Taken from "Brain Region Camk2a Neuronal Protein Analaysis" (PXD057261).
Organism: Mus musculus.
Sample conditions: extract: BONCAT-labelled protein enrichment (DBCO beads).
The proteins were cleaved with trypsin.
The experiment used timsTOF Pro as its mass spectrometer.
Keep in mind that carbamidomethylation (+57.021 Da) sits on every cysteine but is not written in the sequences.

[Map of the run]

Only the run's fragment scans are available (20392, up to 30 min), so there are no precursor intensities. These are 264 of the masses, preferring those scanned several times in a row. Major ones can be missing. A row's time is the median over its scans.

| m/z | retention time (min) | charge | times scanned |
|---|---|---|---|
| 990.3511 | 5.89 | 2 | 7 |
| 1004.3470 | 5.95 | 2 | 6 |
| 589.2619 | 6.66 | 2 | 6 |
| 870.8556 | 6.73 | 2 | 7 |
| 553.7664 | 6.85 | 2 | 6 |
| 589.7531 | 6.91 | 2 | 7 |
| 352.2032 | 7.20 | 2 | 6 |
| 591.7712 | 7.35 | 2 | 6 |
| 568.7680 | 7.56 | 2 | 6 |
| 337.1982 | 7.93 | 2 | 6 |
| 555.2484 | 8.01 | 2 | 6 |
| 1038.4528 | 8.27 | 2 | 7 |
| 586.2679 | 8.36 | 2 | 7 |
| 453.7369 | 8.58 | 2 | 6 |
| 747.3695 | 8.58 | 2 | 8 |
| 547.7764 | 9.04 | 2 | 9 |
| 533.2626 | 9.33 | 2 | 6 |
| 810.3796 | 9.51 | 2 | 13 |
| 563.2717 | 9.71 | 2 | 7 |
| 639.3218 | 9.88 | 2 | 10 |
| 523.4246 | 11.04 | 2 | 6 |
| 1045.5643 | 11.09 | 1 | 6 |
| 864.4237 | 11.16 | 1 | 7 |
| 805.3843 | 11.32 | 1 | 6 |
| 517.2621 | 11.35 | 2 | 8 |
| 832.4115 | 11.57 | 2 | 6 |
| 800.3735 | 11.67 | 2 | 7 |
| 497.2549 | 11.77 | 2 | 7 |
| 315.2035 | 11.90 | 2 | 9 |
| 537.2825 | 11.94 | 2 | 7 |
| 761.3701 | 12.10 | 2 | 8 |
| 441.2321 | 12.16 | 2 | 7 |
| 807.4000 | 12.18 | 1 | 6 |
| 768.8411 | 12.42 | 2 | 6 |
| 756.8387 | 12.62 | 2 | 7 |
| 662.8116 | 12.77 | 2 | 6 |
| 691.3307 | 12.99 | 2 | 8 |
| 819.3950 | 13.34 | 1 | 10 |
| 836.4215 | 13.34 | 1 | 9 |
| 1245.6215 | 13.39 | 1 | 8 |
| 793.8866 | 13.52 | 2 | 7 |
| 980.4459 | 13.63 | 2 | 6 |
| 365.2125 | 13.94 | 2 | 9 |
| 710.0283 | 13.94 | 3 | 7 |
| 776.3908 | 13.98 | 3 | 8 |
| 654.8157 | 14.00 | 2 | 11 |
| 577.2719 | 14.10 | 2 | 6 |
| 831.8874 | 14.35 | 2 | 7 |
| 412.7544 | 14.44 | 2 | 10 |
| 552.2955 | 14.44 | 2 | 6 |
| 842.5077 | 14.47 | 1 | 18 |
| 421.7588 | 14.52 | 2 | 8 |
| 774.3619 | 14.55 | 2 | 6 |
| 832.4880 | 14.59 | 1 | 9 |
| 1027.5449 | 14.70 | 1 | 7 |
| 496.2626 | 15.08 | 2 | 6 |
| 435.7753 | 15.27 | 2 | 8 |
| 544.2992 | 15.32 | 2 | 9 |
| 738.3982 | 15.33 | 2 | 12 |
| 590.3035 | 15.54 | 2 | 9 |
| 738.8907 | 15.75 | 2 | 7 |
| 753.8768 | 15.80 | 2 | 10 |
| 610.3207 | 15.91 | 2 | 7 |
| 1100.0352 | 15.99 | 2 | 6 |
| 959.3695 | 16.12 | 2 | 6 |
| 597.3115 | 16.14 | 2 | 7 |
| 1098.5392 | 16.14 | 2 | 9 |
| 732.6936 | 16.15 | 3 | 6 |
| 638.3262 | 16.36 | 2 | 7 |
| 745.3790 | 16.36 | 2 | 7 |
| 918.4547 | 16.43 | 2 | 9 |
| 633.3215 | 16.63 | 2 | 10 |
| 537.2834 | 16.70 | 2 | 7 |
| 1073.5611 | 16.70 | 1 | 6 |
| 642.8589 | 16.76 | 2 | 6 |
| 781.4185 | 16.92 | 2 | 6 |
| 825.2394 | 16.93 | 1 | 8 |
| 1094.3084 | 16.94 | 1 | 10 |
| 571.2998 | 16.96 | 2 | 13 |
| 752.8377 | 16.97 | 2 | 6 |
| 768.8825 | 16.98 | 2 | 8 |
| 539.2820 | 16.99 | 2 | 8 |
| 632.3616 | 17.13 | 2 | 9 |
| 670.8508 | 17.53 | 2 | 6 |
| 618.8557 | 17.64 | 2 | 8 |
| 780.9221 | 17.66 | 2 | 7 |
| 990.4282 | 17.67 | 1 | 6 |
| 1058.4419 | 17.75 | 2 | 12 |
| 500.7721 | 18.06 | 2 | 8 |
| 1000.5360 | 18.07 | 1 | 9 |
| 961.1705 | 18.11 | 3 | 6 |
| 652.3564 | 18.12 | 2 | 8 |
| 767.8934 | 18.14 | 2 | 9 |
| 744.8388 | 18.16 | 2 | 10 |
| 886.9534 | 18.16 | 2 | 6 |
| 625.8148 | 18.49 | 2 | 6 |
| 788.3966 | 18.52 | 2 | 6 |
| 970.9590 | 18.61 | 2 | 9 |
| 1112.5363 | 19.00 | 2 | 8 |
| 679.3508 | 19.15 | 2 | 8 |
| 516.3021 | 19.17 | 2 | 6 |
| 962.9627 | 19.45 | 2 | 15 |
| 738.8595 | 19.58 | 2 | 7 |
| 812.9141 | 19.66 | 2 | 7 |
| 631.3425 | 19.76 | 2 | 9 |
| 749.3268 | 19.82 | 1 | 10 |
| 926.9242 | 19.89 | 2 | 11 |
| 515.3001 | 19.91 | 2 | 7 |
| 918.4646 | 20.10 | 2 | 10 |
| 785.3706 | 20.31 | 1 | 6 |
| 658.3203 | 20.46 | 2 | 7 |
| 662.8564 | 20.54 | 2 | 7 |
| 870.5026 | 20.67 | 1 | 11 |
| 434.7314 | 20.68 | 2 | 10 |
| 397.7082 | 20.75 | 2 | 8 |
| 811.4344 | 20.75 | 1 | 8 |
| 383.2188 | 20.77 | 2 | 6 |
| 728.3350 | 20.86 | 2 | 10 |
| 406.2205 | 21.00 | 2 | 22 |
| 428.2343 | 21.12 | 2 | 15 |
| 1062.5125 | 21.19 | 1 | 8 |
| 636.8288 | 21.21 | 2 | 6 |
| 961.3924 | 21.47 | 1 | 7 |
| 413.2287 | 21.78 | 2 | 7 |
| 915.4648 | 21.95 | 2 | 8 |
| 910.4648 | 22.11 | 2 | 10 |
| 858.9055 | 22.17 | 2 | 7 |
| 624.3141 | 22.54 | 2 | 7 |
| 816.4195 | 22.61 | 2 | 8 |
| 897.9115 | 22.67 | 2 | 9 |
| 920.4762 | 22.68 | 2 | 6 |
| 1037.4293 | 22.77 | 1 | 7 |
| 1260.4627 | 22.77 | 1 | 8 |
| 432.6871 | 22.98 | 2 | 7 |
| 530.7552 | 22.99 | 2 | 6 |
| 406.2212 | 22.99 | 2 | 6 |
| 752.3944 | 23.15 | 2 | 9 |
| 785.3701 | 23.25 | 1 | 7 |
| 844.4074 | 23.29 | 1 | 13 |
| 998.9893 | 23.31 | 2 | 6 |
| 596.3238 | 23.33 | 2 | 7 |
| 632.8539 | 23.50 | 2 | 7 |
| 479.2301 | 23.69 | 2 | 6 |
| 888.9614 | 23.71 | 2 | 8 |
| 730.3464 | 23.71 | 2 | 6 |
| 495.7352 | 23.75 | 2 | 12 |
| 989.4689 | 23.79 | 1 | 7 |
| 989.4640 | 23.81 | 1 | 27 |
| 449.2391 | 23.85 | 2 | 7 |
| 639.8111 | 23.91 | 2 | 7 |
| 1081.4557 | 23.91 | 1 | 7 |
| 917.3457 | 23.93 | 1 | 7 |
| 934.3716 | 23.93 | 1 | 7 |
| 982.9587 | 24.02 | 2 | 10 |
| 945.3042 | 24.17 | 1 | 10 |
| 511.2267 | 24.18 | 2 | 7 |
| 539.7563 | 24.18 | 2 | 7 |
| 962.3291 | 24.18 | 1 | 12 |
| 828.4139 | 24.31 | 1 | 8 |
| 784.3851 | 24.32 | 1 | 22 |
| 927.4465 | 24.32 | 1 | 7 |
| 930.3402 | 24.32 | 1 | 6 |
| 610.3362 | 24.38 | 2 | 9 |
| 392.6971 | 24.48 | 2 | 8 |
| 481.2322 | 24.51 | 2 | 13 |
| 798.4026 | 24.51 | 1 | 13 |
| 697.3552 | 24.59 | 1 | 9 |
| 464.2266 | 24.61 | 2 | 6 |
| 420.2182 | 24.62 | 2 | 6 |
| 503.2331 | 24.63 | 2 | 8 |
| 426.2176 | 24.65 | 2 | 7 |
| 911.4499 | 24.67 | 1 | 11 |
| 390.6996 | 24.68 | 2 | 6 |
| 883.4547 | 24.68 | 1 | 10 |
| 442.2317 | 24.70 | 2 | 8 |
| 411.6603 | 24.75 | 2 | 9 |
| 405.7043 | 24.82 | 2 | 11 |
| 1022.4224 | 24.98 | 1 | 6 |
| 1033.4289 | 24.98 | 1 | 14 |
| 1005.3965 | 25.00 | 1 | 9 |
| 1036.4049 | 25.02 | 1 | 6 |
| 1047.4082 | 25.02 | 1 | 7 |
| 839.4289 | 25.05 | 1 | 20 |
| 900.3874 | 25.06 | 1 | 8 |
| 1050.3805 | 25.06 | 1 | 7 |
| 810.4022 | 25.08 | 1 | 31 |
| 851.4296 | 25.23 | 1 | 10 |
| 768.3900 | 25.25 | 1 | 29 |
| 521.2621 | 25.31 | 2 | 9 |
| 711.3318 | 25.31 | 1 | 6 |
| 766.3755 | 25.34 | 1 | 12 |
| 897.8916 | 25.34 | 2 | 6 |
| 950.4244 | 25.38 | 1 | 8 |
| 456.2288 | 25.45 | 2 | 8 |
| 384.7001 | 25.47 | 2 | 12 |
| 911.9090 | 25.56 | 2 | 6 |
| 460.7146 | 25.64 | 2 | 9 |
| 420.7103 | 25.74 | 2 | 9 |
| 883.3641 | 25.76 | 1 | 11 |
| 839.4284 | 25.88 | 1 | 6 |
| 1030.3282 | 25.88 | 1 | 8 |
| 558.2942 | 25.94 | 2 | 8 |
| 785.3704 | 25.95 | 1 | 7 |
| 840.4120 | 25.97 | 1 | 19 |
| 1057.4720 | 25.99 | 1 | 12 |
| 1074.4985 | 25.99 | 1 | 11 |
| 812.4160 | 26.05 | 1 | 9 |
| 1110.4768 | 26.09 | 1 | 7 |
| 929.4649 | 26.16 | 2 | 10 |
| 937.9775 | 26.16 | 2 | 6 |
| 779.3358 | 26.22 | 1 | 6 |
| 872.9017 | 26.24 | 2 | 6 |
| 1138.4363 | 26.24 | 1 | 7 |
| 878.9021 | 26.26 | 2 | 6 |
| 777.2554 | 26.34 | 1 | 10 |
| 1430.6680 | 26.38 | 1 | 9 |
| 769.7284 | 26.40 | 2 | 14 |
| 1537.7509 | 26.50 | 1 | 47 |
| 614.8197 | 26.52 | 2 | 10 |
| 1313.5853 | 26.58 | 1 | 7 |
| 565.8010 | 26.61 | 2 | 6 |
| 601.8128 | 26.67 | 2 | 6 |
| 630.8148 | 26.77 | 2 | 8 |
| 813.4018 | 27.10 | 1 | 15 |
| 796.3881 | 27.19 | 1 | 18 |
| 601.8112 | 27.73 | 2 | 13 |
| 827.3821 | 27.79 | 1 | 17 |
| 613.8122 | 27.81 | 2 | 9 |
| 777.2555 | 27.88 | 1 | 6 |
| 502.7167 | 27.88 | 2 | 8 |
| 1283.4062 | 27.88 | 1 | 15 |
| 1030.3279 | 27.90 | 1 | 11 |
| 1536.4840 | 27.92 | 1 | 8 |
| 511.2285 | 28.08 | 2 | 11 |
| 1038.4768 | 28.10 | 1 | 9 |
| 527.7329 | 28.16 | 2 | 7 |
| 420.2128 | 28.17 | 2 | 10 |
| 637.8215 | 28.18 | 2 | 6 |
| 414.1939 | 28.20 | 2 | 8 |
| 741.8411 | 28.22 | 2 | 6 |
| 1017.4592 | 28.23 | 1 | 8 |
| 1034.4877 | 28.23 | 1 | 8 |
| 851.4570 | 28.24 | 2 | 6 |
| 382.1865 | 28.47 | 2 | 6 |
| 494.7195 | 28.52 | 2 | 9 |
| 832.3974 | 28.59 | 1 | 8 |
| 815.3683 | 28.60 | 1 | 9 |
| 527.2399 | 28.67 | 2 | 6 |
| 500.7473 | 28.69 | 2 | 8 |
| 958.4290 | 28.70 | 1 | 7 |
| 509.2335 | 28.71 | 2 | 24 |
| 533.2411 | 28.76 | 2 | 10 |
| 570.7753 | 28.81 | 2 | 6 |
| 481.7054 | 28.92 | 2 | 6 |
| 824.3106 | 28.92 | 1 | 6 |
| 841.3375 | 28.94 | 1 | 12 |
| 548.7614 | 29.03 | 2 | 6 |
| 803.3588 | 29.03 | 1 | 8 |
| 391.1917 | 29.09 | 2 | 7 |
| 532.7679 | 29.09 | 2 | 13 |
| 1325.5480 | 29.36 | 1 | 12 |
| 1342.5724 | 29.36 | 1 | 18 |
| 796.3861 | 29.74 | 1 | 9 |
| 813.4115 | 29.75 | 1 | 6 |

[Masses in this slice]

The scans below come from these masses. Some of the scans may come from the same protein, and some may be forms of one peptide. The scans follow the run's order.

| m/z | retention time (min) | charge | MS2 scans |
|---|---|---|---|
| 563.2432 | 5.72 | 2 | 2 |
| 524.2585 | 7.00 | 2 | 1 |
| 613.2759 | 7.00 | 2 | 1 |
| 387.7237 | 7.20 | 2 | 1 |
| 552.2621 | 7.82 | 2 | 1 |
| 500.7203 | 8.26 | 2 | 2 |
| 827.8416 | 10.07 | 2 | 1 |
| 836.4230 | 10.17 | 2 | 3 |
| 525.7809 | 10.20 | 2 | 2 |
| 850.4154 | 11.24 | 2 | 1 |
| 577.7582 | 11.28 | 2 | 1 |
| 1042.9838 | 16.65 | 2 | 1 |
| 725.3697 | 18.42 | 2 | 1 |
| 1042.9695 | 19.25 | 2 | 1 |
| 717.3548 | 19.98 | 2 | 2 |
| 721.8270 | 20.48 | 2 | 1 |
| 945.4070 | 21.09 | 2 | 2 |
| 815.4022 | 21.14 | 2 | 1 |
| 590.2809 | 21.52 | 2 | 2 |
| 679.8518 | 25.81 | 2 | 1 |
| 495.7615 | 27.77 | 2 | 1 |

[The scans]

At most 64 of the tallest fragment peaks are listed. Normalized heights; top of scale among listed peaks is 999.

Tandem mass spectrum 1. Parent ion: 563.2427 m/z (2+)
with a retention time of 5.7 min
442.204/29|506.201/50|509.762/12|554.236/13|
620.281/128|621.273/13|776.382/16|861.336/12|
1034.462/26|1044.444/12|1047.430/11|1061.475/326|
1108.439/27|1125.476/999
Annotated peaks:
620.28  y5
506.20  b4
442.20  b4-CH4SO
554.24  p-H2O++
1125.48  p
Suggested sequence: RSM(+15.99)DPSCTR (prob. 0.60) / something unlisted (prob. 0.40)
From: Myeloid-associated differentiation marker (Myadm, O35682), if the peptide is right

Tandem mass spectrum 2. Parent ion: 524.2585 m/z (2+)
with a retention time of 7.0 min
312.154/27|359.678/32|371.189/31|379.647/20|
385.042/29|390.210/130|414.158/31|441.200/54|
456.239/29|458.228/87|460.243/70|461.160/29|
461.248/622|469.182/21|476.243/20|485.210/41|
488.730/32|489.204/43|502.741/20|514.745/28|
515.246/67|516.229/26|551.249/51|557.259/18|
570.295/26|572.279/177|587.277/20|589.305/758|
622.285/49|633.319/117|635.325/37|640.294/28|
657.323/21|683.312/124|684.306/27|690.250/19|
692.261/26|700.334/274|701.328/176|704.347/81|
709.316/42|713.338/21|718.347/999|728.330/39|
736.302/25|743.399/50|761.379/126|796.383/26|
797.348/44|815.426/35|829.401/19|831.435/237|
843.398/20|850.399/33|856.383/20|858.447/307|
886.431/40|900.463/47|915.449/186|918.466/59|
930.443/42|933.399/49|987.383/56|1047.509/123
Annotated peaks:
390.21  y3
461.25  y4
589.31  y5
718.35  y6
359.68  y6++
831.44  y7
918.47  y8
572.28  y5-NH3
700.33  y6-H2O
701.33  y6-NH3
900.46  y8-H2O
312.15  b3-H2O
441.20  b4-H2O
640.29  b6-H2O
1047.51  p
458.23  internal SLEQ
Suggested sequence: ESLEQAQSR (prob. 0.99)
From: Rap guanine nucleotide exchange factor 2 (Rapgef2, Q8CHG7)

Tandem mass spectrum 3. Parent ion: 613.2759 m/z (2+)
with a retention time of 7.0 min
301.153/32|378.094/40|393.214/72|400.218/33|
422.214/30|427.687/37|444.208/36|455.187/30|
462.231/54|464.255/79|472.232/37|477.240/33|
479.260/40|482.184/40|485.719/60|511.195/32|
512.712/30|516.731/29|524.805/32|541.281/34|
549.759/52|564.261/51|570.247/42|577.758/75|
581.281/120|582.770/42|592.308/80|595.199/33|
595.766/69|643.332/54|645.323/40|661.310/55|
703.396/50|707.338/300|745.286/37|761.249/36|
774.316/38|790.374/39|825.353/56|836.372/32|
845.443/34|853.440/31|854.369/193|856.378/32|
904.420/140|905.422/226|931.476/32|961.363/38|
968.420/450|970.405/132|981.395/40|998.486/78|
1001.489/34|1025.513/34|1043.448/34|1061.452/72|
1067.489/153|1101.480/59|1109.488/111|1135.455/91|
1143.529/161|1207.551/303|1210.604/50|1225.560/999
Annotated peaks:
393.21  y3
464.26  y4
592.31  y5
707.34  y6
854.37  y7
427.69  y7++
968.42  y8
1067.49  y9
577.76  y10++
643.33  y6-CH4SO
790.37  y7-CH4SO
836.37  y7-H2O
570.25  b6-CH4SO
745.29  b7-NH3
581.28  p-CH4SO++
Suggested sequence: ASVNM(+15.99)DQAM(+15.99)VK (prob. 0.99)
From: Disks large-associated protein 1 (Dlgap1, Q9D415)

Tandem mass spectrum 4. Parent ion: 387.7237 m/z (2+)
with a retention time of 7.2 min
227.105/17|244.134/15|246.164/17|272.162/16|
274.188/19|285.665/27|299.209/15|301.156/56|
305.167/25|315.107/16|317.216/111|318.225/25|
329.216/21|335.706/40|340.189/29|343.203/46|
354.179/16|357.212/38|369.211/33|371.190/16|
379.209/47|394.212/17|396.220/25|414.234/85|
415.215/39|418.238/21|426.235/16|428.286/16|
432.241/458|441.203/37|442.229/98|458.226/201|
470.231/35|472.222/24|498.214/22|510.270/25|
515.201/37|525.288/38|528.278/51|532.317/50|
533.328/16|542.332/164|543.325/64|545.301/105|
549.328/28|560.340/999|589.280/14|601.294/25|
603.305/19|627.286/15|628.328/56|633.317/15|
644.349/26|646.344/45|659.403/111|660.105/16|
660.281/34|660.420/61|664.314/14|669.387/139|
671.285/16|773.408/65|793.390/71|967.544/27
Annotated peaks:
317.22  y3
432.24  y4
560.34  y5
659.40  y6
343.20  b3
458.23  b4
628.33  b6
299.21  y3-H2O
414.23  y4-H2O
415.22  y4-NH3
542.33  y5-H2O
272.16  y5-NH3++
441.20  b4-NH3
379.21  p-NH3++
357.21  internal KDL
Suggested sequence: DVKDLGK (prob. 0.95)
From: Synaptotagmin-1 (Syt1, P46096)

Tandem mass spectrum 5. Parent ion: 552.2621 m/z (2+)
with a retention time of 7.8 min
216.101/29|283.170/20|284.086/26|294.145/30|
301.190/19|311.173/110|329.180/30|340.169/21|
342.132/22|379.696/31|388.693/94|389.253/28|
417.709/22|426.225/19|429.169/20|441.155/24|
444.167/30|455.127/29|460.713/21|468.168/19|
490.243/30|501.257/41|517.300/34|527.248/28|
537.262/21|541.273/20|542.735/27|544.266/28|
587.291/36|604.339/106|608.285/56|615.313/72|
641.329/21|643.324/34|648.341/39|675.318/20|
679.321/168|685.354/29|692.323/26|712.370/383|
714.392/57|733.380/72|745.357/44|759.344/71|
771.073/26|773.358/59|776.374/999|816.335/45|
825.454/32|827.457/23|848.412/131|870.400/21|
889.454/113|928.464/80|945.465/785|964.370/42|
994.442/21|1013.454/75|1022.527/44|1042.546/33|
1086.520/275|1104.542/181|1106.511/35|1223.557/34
Annotated peaks:
389.25  y3
517.30  y4
604.34  y5
733.38  y6
848.41  y7
945.47  y8
816.34  b8
Suggested sequence: ASPDESQTLR (prob. 0.90)
From: Disks large-associated protein 1 (Dlgap1, Q9D415)

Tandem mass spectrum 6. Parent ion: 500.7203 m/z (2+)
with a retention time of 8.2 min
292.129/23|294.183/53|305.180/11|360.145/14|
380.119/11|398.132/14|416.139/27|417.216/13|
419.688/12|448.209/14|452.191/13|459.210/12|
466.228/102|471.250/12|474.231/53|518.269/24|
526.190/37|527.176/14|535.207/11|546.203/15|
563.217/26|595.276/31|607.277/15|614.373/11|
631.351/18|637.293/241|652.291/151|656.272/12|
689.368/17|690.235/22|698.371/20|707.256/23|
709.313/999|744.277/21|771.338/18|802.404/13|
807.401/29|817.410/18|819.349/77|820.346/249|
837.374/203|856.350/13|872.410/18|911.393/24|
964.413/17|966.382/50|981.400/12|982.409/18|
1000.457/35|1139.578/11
Annotated peaks:
294.18  y2
466.23  y4
595.28  y5
652.29  y6
709.31  y7
837.37  y8
292.13  b2
535.21  b5
707.26  b7
819.35  y8-H2O
820.35  y8-NH3
690.24  b7-NH3
Suggested sequence: YQGGEGDFK (prob. 0.99)
From: Claudin-10 (Cldn10, Q9Z0S6)

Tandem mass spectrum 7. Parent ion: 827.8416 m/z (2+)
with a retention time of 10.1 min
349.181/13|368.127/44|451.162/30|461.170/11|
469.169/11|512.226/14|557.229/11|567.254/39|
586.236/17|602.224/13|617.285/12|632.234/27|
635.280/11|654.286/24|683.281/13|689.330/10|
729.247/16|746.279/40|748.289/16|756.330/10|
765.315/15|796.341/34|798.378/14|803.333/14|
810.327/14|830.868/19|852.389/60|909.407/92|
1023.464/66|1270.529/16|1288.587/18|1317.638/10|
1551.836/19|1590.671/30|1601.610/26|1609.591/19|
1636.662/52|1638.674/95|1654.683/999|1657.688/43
Annotated peaks:
349.18  y3
567.25  y5
654.29  y6
852.39  y8
909.41  y9
1023.46  y10
512.23  y10++
368.13  b3
469.17  b4
632.23  b5
746.28  b6
1270.53  y12-NH3
635.28  y12-H2O++
451.16  b4-H2O
729.25  b6-NH3
1654.68  p
Suggested sequence: M(+15.99)GYTYNGPTSAM(+15.99)SSR (prob. 0.99)
From: Claudin-10 (Cldn10, Q9Z0S6)

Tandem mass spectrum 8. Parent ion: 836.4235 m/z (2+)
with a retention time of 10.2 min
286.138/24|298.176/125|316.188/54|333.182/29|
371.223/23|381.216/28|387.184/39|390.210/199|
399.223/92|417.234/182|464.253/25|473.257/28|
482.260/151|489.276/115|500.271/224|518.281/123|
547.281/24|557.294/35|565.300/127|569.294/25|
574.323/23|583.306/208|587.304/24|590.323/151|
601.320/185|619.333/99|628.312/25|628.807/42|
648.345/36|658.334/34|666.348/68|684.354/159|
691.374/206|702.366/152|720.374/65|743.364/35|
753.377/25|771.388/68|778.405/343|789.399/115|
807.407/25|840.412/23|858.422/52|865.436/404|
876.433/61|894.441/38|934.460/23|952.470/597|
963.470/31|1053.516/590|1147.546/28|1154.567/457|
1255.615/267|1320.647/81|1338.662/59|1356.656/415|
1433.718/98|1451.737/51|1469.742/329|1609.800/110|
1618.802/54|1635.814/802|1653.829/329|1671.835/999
Annotated peaks:
333.18  y3
390.21  y4
489.28  y5
590.32  y6
691.37  y7
778.41  y8
865.44  y9
952.47  y10
1053.52  y11
1154.57  y12
1255.62  y13
628.31  y13++
1356.66  y14
1469.74  y15
316.19  b3
417.23  b4
518.28  b5
619.33  b6
720.37  b7
807.41  b8
894.44  b9
934.46  y10-H2O
1338.66  y14-H2O
1451.74  y15-H2O
298.18  b3-H2O
399.22  b4-H2O
500.27  b5-H2O
601.32  b6-H2O
702.37  b7-H2O
789.40  b8-H2O
876.43  b9-H2O
963.47  b10-H2O
1671.84  p
Suggested sequence: TTITTTTSSSTTVGSAR (prob. 0.99)
From: Myeloid-associated differentiation marker (Myadm, O35682)

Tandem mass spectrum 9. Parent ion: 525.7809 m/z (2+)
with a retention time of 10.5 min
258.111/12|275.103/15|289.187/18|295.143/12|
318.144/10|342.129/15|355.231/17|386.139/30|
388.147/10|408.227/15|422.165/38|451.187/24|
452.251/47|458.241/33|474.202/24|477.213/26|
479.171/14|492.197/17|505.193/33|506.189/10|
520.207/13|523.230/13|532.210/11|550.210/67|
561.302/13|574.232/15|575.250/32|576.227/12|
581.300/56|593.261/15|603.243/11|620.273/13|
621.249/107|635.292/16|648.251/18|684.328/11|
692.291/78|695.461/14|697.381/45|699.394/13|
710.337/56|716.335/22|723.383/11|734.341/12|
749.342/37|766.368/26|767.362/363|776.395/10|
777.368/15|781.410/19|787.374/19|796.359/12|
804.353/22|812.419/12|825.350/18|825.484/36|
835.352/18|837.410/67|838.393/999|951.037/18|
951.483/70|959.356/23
Annotated peaks: nothing assigned
Suggested sequence: unidentified

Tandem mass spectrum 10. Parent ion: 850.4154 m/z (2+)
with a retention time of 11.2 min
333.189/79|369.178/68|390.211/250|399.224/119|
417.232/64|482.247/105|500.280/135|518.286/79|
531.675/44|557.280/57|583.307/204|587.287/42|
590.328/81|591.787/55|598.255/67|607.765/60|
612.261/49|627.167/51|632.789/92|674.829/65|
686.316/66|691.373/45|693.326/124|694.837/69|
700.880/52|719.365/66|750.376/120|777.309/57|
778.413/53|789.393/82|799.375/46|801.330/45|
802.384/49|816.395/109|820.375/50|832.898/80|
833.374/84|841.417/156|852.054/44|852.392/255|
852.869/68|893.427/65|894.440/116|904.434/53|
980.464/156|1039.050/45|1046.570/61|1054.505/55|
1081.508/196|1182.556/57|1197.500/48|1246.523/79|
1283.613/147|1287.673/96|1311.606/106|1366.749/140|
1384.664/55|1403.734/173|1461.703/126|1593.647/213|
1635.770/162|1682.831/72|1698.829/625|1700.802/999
Relative to scan 8, this peptide measures about 27.98 Da heavier. Shared peaks include that scan's b4, b5, y3, y4, y6, y7 and y8. Shifted by that mass: scan 8's y9 to 893.43, y10 to 980.46, y11 to 1081.51, y12 to 1182.56, y13 to 1283.61.
Annotated peaks:
333.19  y3
390.21  y4
590.33  y6
691.37  y7
778.41  y8
893.43  y9
980.46  y10
1081.51  y11
1182.56  y12
591.79  y12++
1283.61  y13
1384.66  y14
417.23  b4
518.29  b5
399.22  b4-H2O
500.28  b5-H2O
789.39  b8-H2O
904.43  b9-H2O
841.42  p-H2O++
Suggested sequence: TTITTTTSS(+27.99)STTVGSAR (prob. 0.75) / TTITTTTSSS(+27.99)TTVGSAR (prob. 0.05) / something unlisted (prob. 0.20)
From: Myeloid-associated differentiation marker (Myadm, O35682), if the peptide is right

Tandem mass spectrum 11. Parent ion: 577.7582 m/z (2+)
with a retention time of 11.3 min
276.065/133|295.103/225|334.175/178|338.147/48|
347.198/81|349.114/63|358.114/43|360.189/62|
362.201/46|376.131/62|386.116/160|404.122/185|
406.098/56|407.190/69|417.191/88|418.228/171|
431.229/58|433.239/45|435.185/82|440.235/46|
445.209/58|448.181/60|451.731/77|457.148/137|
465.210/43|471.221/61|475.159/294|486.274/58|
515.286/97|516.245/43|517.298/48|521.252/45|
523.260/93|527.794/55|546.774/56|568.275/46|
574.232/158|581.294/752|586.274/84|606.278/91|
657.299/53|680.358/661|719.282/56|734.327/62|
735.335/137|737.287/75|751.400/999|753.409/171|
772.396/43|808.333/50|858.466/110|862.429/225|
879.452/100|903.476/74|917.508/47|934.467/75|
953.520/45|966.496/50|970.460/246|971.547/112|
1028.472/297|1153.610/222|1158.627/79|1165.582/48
Annotated peaks:
347.20  y3
418.23  y4
581.29  y5
680.36  y6
751.40  y7
879.45  y8
440.24  y8++
966.50  y9
276.07  b2
404.12  b3
475.16  b4
574.23  b5
737.29  b6
808.33  b7
862.43  y8-NH3
431.23  y8-H2O++
386.12  b3-H2O
457.15  b4-H2O
719.28  b6-H2O
376.13  a3
334.18  internal AVY
435.19  internal YAAE
Suggested sequence: (+27.99)-CSQAVYAAEK (prob. 0.90)
From: Cysteine and glycine-rich protein 1 (Csrp1, P97315)

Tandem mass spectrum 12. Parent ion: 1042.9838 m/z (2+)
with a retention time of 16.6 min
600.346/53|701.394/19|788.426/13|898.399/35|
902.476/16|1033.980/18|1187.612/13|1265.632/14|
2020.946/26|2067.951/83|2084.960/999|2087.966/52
Annotated peaks:
600.35  y5
701.39  y6
788.43  y7
902.48  y8
1187.61  y11
1033.98  p-H2O++
2084.96  p
Suggested sequence: QTESSFM(+15.99)AGDINSTPTLNR (prob. 0.90)
From: Adhesion G protein-coupled receptor L1 (Adgrl1, Q80TR1)

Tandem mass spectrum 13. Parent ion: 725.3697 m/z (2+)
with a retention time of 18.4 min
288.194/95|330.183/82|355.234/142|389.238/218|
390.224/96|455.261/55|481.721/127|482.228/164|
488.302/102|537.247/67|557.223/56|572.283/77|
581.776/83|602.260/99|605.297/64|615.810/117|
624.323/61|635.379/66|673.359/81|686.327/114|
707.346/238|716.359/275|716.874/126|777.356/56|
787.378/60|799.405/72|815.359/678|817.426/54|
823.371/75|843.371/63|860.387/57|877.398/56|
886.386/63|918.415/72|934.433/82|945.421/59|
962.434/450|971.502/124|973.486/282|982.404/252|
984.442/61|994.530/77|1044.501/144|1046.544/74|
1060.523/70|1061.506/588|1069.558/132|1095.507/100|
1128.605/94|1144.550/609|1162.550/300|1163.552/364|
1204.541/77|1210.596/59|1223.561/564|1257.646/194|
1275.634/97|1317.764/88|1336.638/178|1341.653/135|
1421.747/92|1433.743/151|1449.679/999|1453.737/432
Annotated peaks:
537.25  y5
707.35  y7
982.40  y9
1095.51  y10
1223.56  y11
1336.64  y12
355.23  b3
1060.52  b9
918.42  y9-CH4SO
716.36  p-H2O++
Suggested sequence: IIQLCDGIM(+15.99)ASGR (prob. 0.90)
From: Huntingtin (Htt, P42859)

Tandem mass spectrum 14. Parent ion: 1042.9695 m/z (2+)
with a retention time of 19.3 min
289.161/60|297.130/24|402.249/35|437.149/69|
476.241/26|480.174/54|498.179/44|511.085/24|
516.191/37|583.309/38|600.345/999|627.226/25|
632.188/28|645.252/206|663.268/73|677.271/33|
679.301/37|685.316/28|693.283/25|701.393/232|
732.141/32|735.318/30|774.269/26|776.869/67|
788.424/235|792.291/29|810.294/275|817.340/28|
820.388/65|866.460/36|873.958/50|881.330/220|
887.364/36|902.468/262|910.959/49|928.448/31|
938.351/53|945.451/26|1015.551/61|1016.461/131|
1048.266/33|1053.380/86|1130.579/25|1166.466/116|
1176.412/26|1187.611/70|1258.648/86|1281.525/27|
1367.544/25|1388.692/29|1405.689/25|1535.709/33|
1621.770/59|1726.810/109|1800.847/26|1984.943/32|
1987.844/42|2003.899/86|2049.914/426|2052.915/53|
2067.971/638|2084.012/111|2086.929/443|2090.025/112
The same precursor as scan 12, but 3 min later. Recurring here: scan 12's y5, y6, y7, y8 and y11.
Annotated peaks:
289.16  y2
402.25  y3
600.35  y5
701.39  y6
788.42  y7
902.47  y8
1015.55  y9
1130.58  y10
1187.61  y11
1258.65  y12
1405.69  y13
776.87  y14++
820.39  y15++
1726.81  y16
1535.71  y14-NH3
1621.77  y15-H2O
516.19  b5-NH3
663.27  b6-NH3
810.29  b7-NH3
881.33  b8-NH3
938.35  b9-NH3
1053.38  b10-NH3
1166.47  b11-NH3
1367.54  b13-NH3
Suggested sequence: QTESSFM(+15.99)AGDINSTPTLNR (prob. 0.90)
From: Adhesion G protein-coupled receptor L1 (Adgrl1, Q80TR1)

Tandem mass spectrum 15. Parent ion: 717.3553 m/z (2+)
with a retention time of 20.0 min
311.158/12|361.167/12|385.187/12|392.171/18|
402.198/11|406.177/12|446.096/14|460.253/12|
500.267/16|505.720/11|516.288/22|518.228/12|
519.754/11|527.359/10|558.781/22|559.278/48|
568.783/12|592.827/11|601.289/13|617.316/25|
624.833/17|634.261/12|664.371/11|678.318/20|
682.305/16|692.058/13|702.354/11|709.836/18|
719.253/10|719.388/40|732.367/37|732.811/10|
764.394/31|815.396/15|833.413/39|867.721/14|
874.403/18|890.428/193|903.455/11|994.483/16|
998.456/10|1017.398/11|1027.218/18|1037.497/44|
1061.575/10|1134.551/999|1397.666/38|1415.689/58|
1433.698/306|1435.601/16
Annotated peaks:
732.37  y7
833.41  y8
890.43  y9
1037.50  y10
1134.55  y11
601.29  b6
702.35  b7
874.40  b9
815.40  y8-H2O
558.78  y11-H2O++
559.28  y11-NH3++
1433.70  p
518.23  internal PFGTD
Suggested sequence: EGLPFGTDGTGNIR (prob. 0.90)
From: Adhesion G protein-coupled receptor A1 (Adgra1, Q8C4G9)

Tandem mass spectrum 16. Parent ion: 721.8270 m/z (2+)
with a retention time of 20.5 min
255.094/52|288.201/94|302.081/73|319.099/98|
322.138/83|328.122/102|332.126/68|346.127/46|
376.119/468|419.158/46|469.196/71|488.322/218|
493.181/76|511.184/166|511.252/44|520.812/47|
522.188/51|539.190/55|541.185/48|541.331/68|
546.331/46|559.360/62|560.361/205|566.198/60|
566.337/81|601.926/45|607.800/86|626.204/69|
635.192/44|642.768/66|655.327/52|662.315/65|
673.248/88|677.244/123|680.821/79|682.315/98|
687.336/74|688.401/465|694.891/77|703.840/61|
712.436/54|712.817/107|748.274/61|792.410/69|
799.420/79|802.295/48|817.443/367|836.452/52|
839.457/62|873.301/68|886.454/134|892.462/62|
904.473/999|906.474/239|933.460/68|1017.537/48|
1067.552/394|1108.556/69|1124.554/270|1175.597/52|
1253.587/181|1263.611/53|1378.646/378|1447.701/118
Annotated peaks:
288.20  y2
488.32  y4
559.36  y5
688.40  y6
817.44  y7
904.47  y8
1067.55  y9
1124.55  y10
1253.59  y11
319.10  b2
376.12  b3
539.19  b4
626.20  b5
799.42  y7-H2O
886.45  y8-H2O
511.18  a4
712.82  p-H2O++
346.13  internal SEE
Suggested sequence: (+42.01)-M(+15.99)EGYSEEASLLR (prob. 0.99)
From: Synaptopodin (Synpo, Q8CC35)

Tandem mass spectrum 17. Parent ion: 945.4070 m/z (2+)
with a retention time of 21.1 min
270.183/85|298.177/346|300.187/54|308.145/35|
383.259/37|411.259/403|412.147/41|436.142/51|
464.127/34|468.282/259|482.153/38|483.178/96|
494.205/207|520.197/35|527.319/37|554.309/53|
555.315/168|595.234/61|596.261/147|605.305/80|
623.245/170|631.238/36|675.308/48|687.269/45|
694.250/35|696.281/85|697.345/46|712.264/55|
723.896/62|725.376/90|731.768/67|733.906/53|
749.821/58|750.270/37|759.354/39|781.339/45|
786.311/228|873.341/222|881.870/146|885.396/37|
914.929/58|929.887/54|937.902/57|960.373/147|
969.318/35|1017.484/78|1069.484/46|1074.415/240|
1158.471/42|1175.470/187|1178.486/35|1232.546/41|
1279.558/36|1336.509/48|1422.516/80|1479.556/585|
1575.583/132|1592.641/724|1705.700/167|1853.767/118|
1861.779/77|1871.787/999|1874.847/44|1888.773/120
Annotated peaks:
494.21  y4
623.25  y5
786.31  y6
873.34  y7
960.37  y8
1074.42  y9
1175.47  y10
1422.52  y12
1479.56  y13
1592.64  y14
1705.70  y15
881.87  y16++
298.18  b3
411.26  b4
468.28  b5
555.32  b6
1017.48  b10
731.77  y13-NH3++
1575.58  y14-NH3
697.35  b7-H2O
270.18  a3
527.32  a6
Suggested sequence: (+27.99)-VGLIGSCTNSSYEDM(+15.99)GR (prob. 0.90)
From: Aconitate hydratase, mitochondrial (Aco2, Q99KI0)

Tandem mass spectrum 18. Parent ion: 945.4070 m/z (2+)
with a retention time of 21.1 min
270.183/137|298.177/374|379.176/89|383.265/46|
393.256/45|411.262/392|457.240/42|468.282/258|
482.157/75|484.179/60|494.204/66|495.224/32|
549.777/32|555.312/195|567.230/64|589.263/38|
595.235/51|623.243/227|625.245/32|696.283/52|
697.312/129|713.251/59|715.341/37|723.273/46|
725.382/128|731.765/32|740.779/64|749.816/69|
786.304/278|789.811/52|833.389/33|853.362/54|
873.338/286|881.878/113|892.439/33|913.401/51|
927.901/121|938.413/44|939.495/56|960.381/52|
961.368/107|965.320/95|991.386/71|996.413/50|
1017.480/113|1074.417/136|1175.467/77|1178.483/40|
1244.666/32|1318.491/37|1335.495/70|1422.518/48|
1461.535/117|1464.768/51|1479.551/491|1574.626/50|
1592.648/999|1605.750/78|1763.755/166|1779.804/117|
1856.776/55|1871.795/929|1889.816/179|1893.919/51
The same precursor as scan 17 and at about the same time. The peaks in common include scan 17's y7, y8, y9, y10, y12, y13, y14 and y16++.
Annotated peaks:
379.18  y3
494.20  y4
623.24  y5
786.30  y6
873.34  y7
960.38  y8
1074.42  y9
1175.47  y10
1335.50  y11
1422.52  y12
1479.55  y13
1592.65  y14
853.36  y15++
881.88  y16++
298.18  b3
411.26  b4
468.28  b5
555.31  b6
715.34  b7
1017.48  b10
1318.49  y11-NH3
1461.54  y13-H2O
731.77  y13-NH3++
1574.63  y14-H2O
393.26  b4-H2O
913.40  b9-NH3
270.18  a3
383.27  a4
Suggested sequence: (+27.99)-VGLIGSCTNSSYEDM(+15.99)GR (prob. 0.90)
From: Aconitate hydratase, mitochondrial (Aco2, Q99KI0)

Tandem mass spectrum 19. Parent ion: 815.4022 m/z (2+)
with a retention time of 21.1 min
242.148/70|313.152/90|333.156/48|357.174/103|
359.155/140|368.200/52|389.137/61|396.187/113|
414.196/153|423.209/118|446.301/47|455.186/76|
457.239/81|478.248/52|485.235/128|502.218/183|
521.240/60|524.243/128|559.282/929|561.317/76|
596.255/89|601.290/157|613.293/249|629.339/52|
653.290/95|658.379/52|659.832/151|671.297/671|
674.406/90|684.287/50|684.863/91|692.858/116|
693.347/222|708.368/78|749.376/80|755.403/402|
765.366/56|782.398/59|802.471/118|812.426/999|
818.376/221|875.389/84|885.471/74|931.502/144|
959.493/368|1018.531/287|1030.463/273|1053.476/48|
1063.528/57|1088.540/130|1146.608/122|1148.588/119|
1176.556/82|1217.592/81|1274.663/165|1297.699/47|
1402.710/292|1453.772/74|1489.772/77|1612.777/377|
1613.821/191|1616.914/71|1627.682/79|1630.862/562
Annotated peaks:
559.28  y5
755.40  y7
812.43  y8
959.49  y9
1088.54  y10
313.15  b3
414.20  b4
671.30  b6
818.38  b7
875.39  b8
396.19  b4-H2O
524.24  b5-H2O
653.29  b6-H2O
359.16  internal TQE
Suggested sequence: (+27.99)-NAVTQEFGPVPDTAR (prob. 0.75) / something unlisted (prob. 0.25)
From: Aconitate hydratase, mitochondrial (Aco2, Q99KI0), if the peptide is right

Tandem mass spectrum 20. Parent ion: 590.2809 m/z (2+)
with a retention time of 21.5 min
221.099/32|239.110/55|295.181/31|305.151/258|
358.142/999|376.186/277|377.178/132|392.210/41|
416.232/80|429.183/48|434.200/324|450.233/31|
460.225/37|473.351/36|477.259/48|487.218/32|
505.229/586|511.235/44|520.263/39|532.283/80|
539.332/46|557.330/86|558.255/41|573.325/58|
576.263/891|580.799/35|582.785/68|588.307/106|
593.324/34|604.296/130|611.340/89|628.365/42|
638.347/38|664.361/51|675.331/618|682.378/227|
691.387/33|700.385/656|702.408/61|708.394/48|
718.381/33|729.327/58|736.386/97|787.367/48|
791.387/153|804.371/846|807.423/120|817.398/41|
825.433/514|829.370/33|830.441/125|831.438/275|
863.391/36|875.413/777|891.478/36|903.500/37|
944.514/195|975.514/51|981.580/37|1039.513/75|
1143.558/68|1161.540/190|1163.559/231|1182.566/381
Annotated peaks:
576.26  y6
804.37  y8
875.41  y9
305.15  b2
376.19  b3
505.23  b4
604.30  b5
675.33  b6
558.26  y6-H2O
487.22  b4-H2O
Suggested sequence: (+27.99)-YLAEVAAGDDK (prob. 0.80) / something unlisted (prob. 0.20)
From: 14-3-3 protein zeta/delta (Ywhaz, P63101), if the peptide is right

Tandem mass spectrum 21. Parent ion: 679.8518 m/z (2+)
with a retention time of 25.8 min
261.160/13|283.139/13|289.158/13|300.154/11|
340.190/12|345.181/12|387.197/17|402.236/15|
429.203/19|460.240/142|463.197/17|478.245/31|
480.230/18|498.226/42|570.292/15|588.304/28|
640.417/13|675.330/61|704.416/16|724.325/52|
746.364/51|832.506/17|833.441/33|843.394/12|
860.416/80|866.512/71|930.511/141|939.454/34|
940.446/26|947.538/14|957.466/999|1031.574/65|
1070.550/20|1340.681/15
Annotated peaks:
460.24  y4
588.30  y5
675.33  y6
746.36  y7
860.42  y8
957.47  y9
1070.55  y10
289.16  b2
402.24  b3
345.18  y3-H2O
570.29  y5-H2O
843.39  y8-NH3
939.45  y9-H2O
940.45  y9-NH3
261.16  a2
283.14  internal PNA
Suggested sequence: (+27.99)-FLIPNASQPESK (prob. 0.85) / something unlisted (prob. 0.15)
From: 14-3-3 protein zeta/delta (Ywhaz, P63101)

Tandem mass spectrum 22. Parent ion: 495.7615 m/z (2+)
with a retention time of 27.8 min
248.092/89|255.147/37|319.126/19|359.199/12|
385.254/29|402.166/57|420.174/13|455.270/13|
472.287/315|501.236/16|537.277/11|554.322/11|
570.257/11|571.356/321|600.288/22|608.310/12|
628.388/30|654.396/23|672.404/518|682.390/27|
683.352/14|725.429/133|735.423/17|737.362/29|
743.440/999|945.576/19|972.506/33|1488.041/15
Annotated peaks:
571.36  y5
672.40  y6
319.13  b4
420.17  b5
554.32  y5-NH3
654.40  y6-H2O
402.17  b5-H2O
Suggested sequence: SSSGTQAPKK (prob. 0.60) / something unlisted (prob. 0.40)
From: EG331392 protein (Gm5124, B2RQA0), if the peptide is right

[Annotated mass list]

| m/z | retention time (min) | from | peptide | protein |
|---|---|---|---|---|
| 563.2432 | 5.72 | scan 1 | RSM(+15.99)DPSCTR (uncertain) | Myadm, if the peptide is right |
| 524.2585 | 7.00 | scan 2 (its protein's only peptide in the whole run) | ESLEQAQSR | Rapgef2 (rests on one peptide) |
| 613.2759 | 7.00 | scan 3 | ASVNM(+15.99)DQAM(+15.99)VK | Dlgap1 |
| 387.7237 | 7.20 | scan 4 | DVKDLGK | Syt1 |
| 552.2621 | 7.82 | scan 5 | ASPDESQTLR | Dlgap1 |
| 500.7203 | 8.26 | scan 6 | YQGGEGDFK | Cldn10 |
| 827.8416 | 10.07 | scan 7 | M(+15.99)GYTYNGPTSAM(+15.99)SSR | Cldn10 |
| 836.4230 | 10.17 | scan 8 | TTITTTTSSSTTVGSAR | Myadm |
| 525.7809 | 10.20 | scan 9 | unknown | - |
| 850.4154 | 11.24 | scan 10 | TTITTTTSS(+27.99)STTVGSAR (uncertain) | Myadm, if the peptide is right |
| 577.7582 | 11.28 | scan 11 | (+27.99)-CSQAVYAAEK | Csrp1 |
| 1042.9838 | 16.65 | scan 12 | QTESSFM(+15.99)AGDINSTPTLNR | Adgrl1 |
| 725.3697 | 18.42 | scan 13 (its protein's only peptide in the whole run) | IIQLCDGIM(+15.99)ASGR | Htt (rests on one peptide) |
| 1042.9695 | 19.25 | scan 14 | QTESSFM(+15.99)AGDINSTPTLNR | Adgrl1 |
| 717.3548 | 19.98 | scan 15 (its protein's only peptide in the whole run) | EGLPFGTDGTGNIR | Adgra1 (rests on one peptide) |
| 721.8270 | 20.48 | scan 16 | (+42.01)-M(+15.99)EGYSEEASLLR | Synpo |
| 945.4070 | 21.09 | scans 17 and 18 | (+27.99)-VGLIGSCTNSSYEDM(+15.99)GR | Aco2 |
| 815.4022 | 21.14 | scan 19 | (+27.99)-NAVTQEFGPVPDTAR (uncertain) | Aco2, if the peptide is right |
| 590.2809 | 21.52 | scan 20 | (+27.99)-YLAEVAAGDDK (uncertain) | Ywhaz, if the peptide is right |
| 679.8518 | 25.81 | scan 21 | (+27.99)-FLIPNASQPESK | Ywhaz |
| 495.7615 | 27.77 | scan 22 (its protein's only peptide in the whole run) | SSSGTQAPKK (uncertain) | EG331392 protein (B2RQA0), if the peptide is right (rests on one peptide) |

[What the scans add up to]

- Scans 3 and 5: 2 peptides of Disks large-associated protein 1 (Dlgap1, Q9D415). These scans cover residues 168-177 and 301-311 of its 992 residues.
- Scans 6 and 7: 2 peptides of Claudin-10 (Cldn10, Q9Z0S6). These scans cover residues 192-206 and 209-217 of its 231 residues.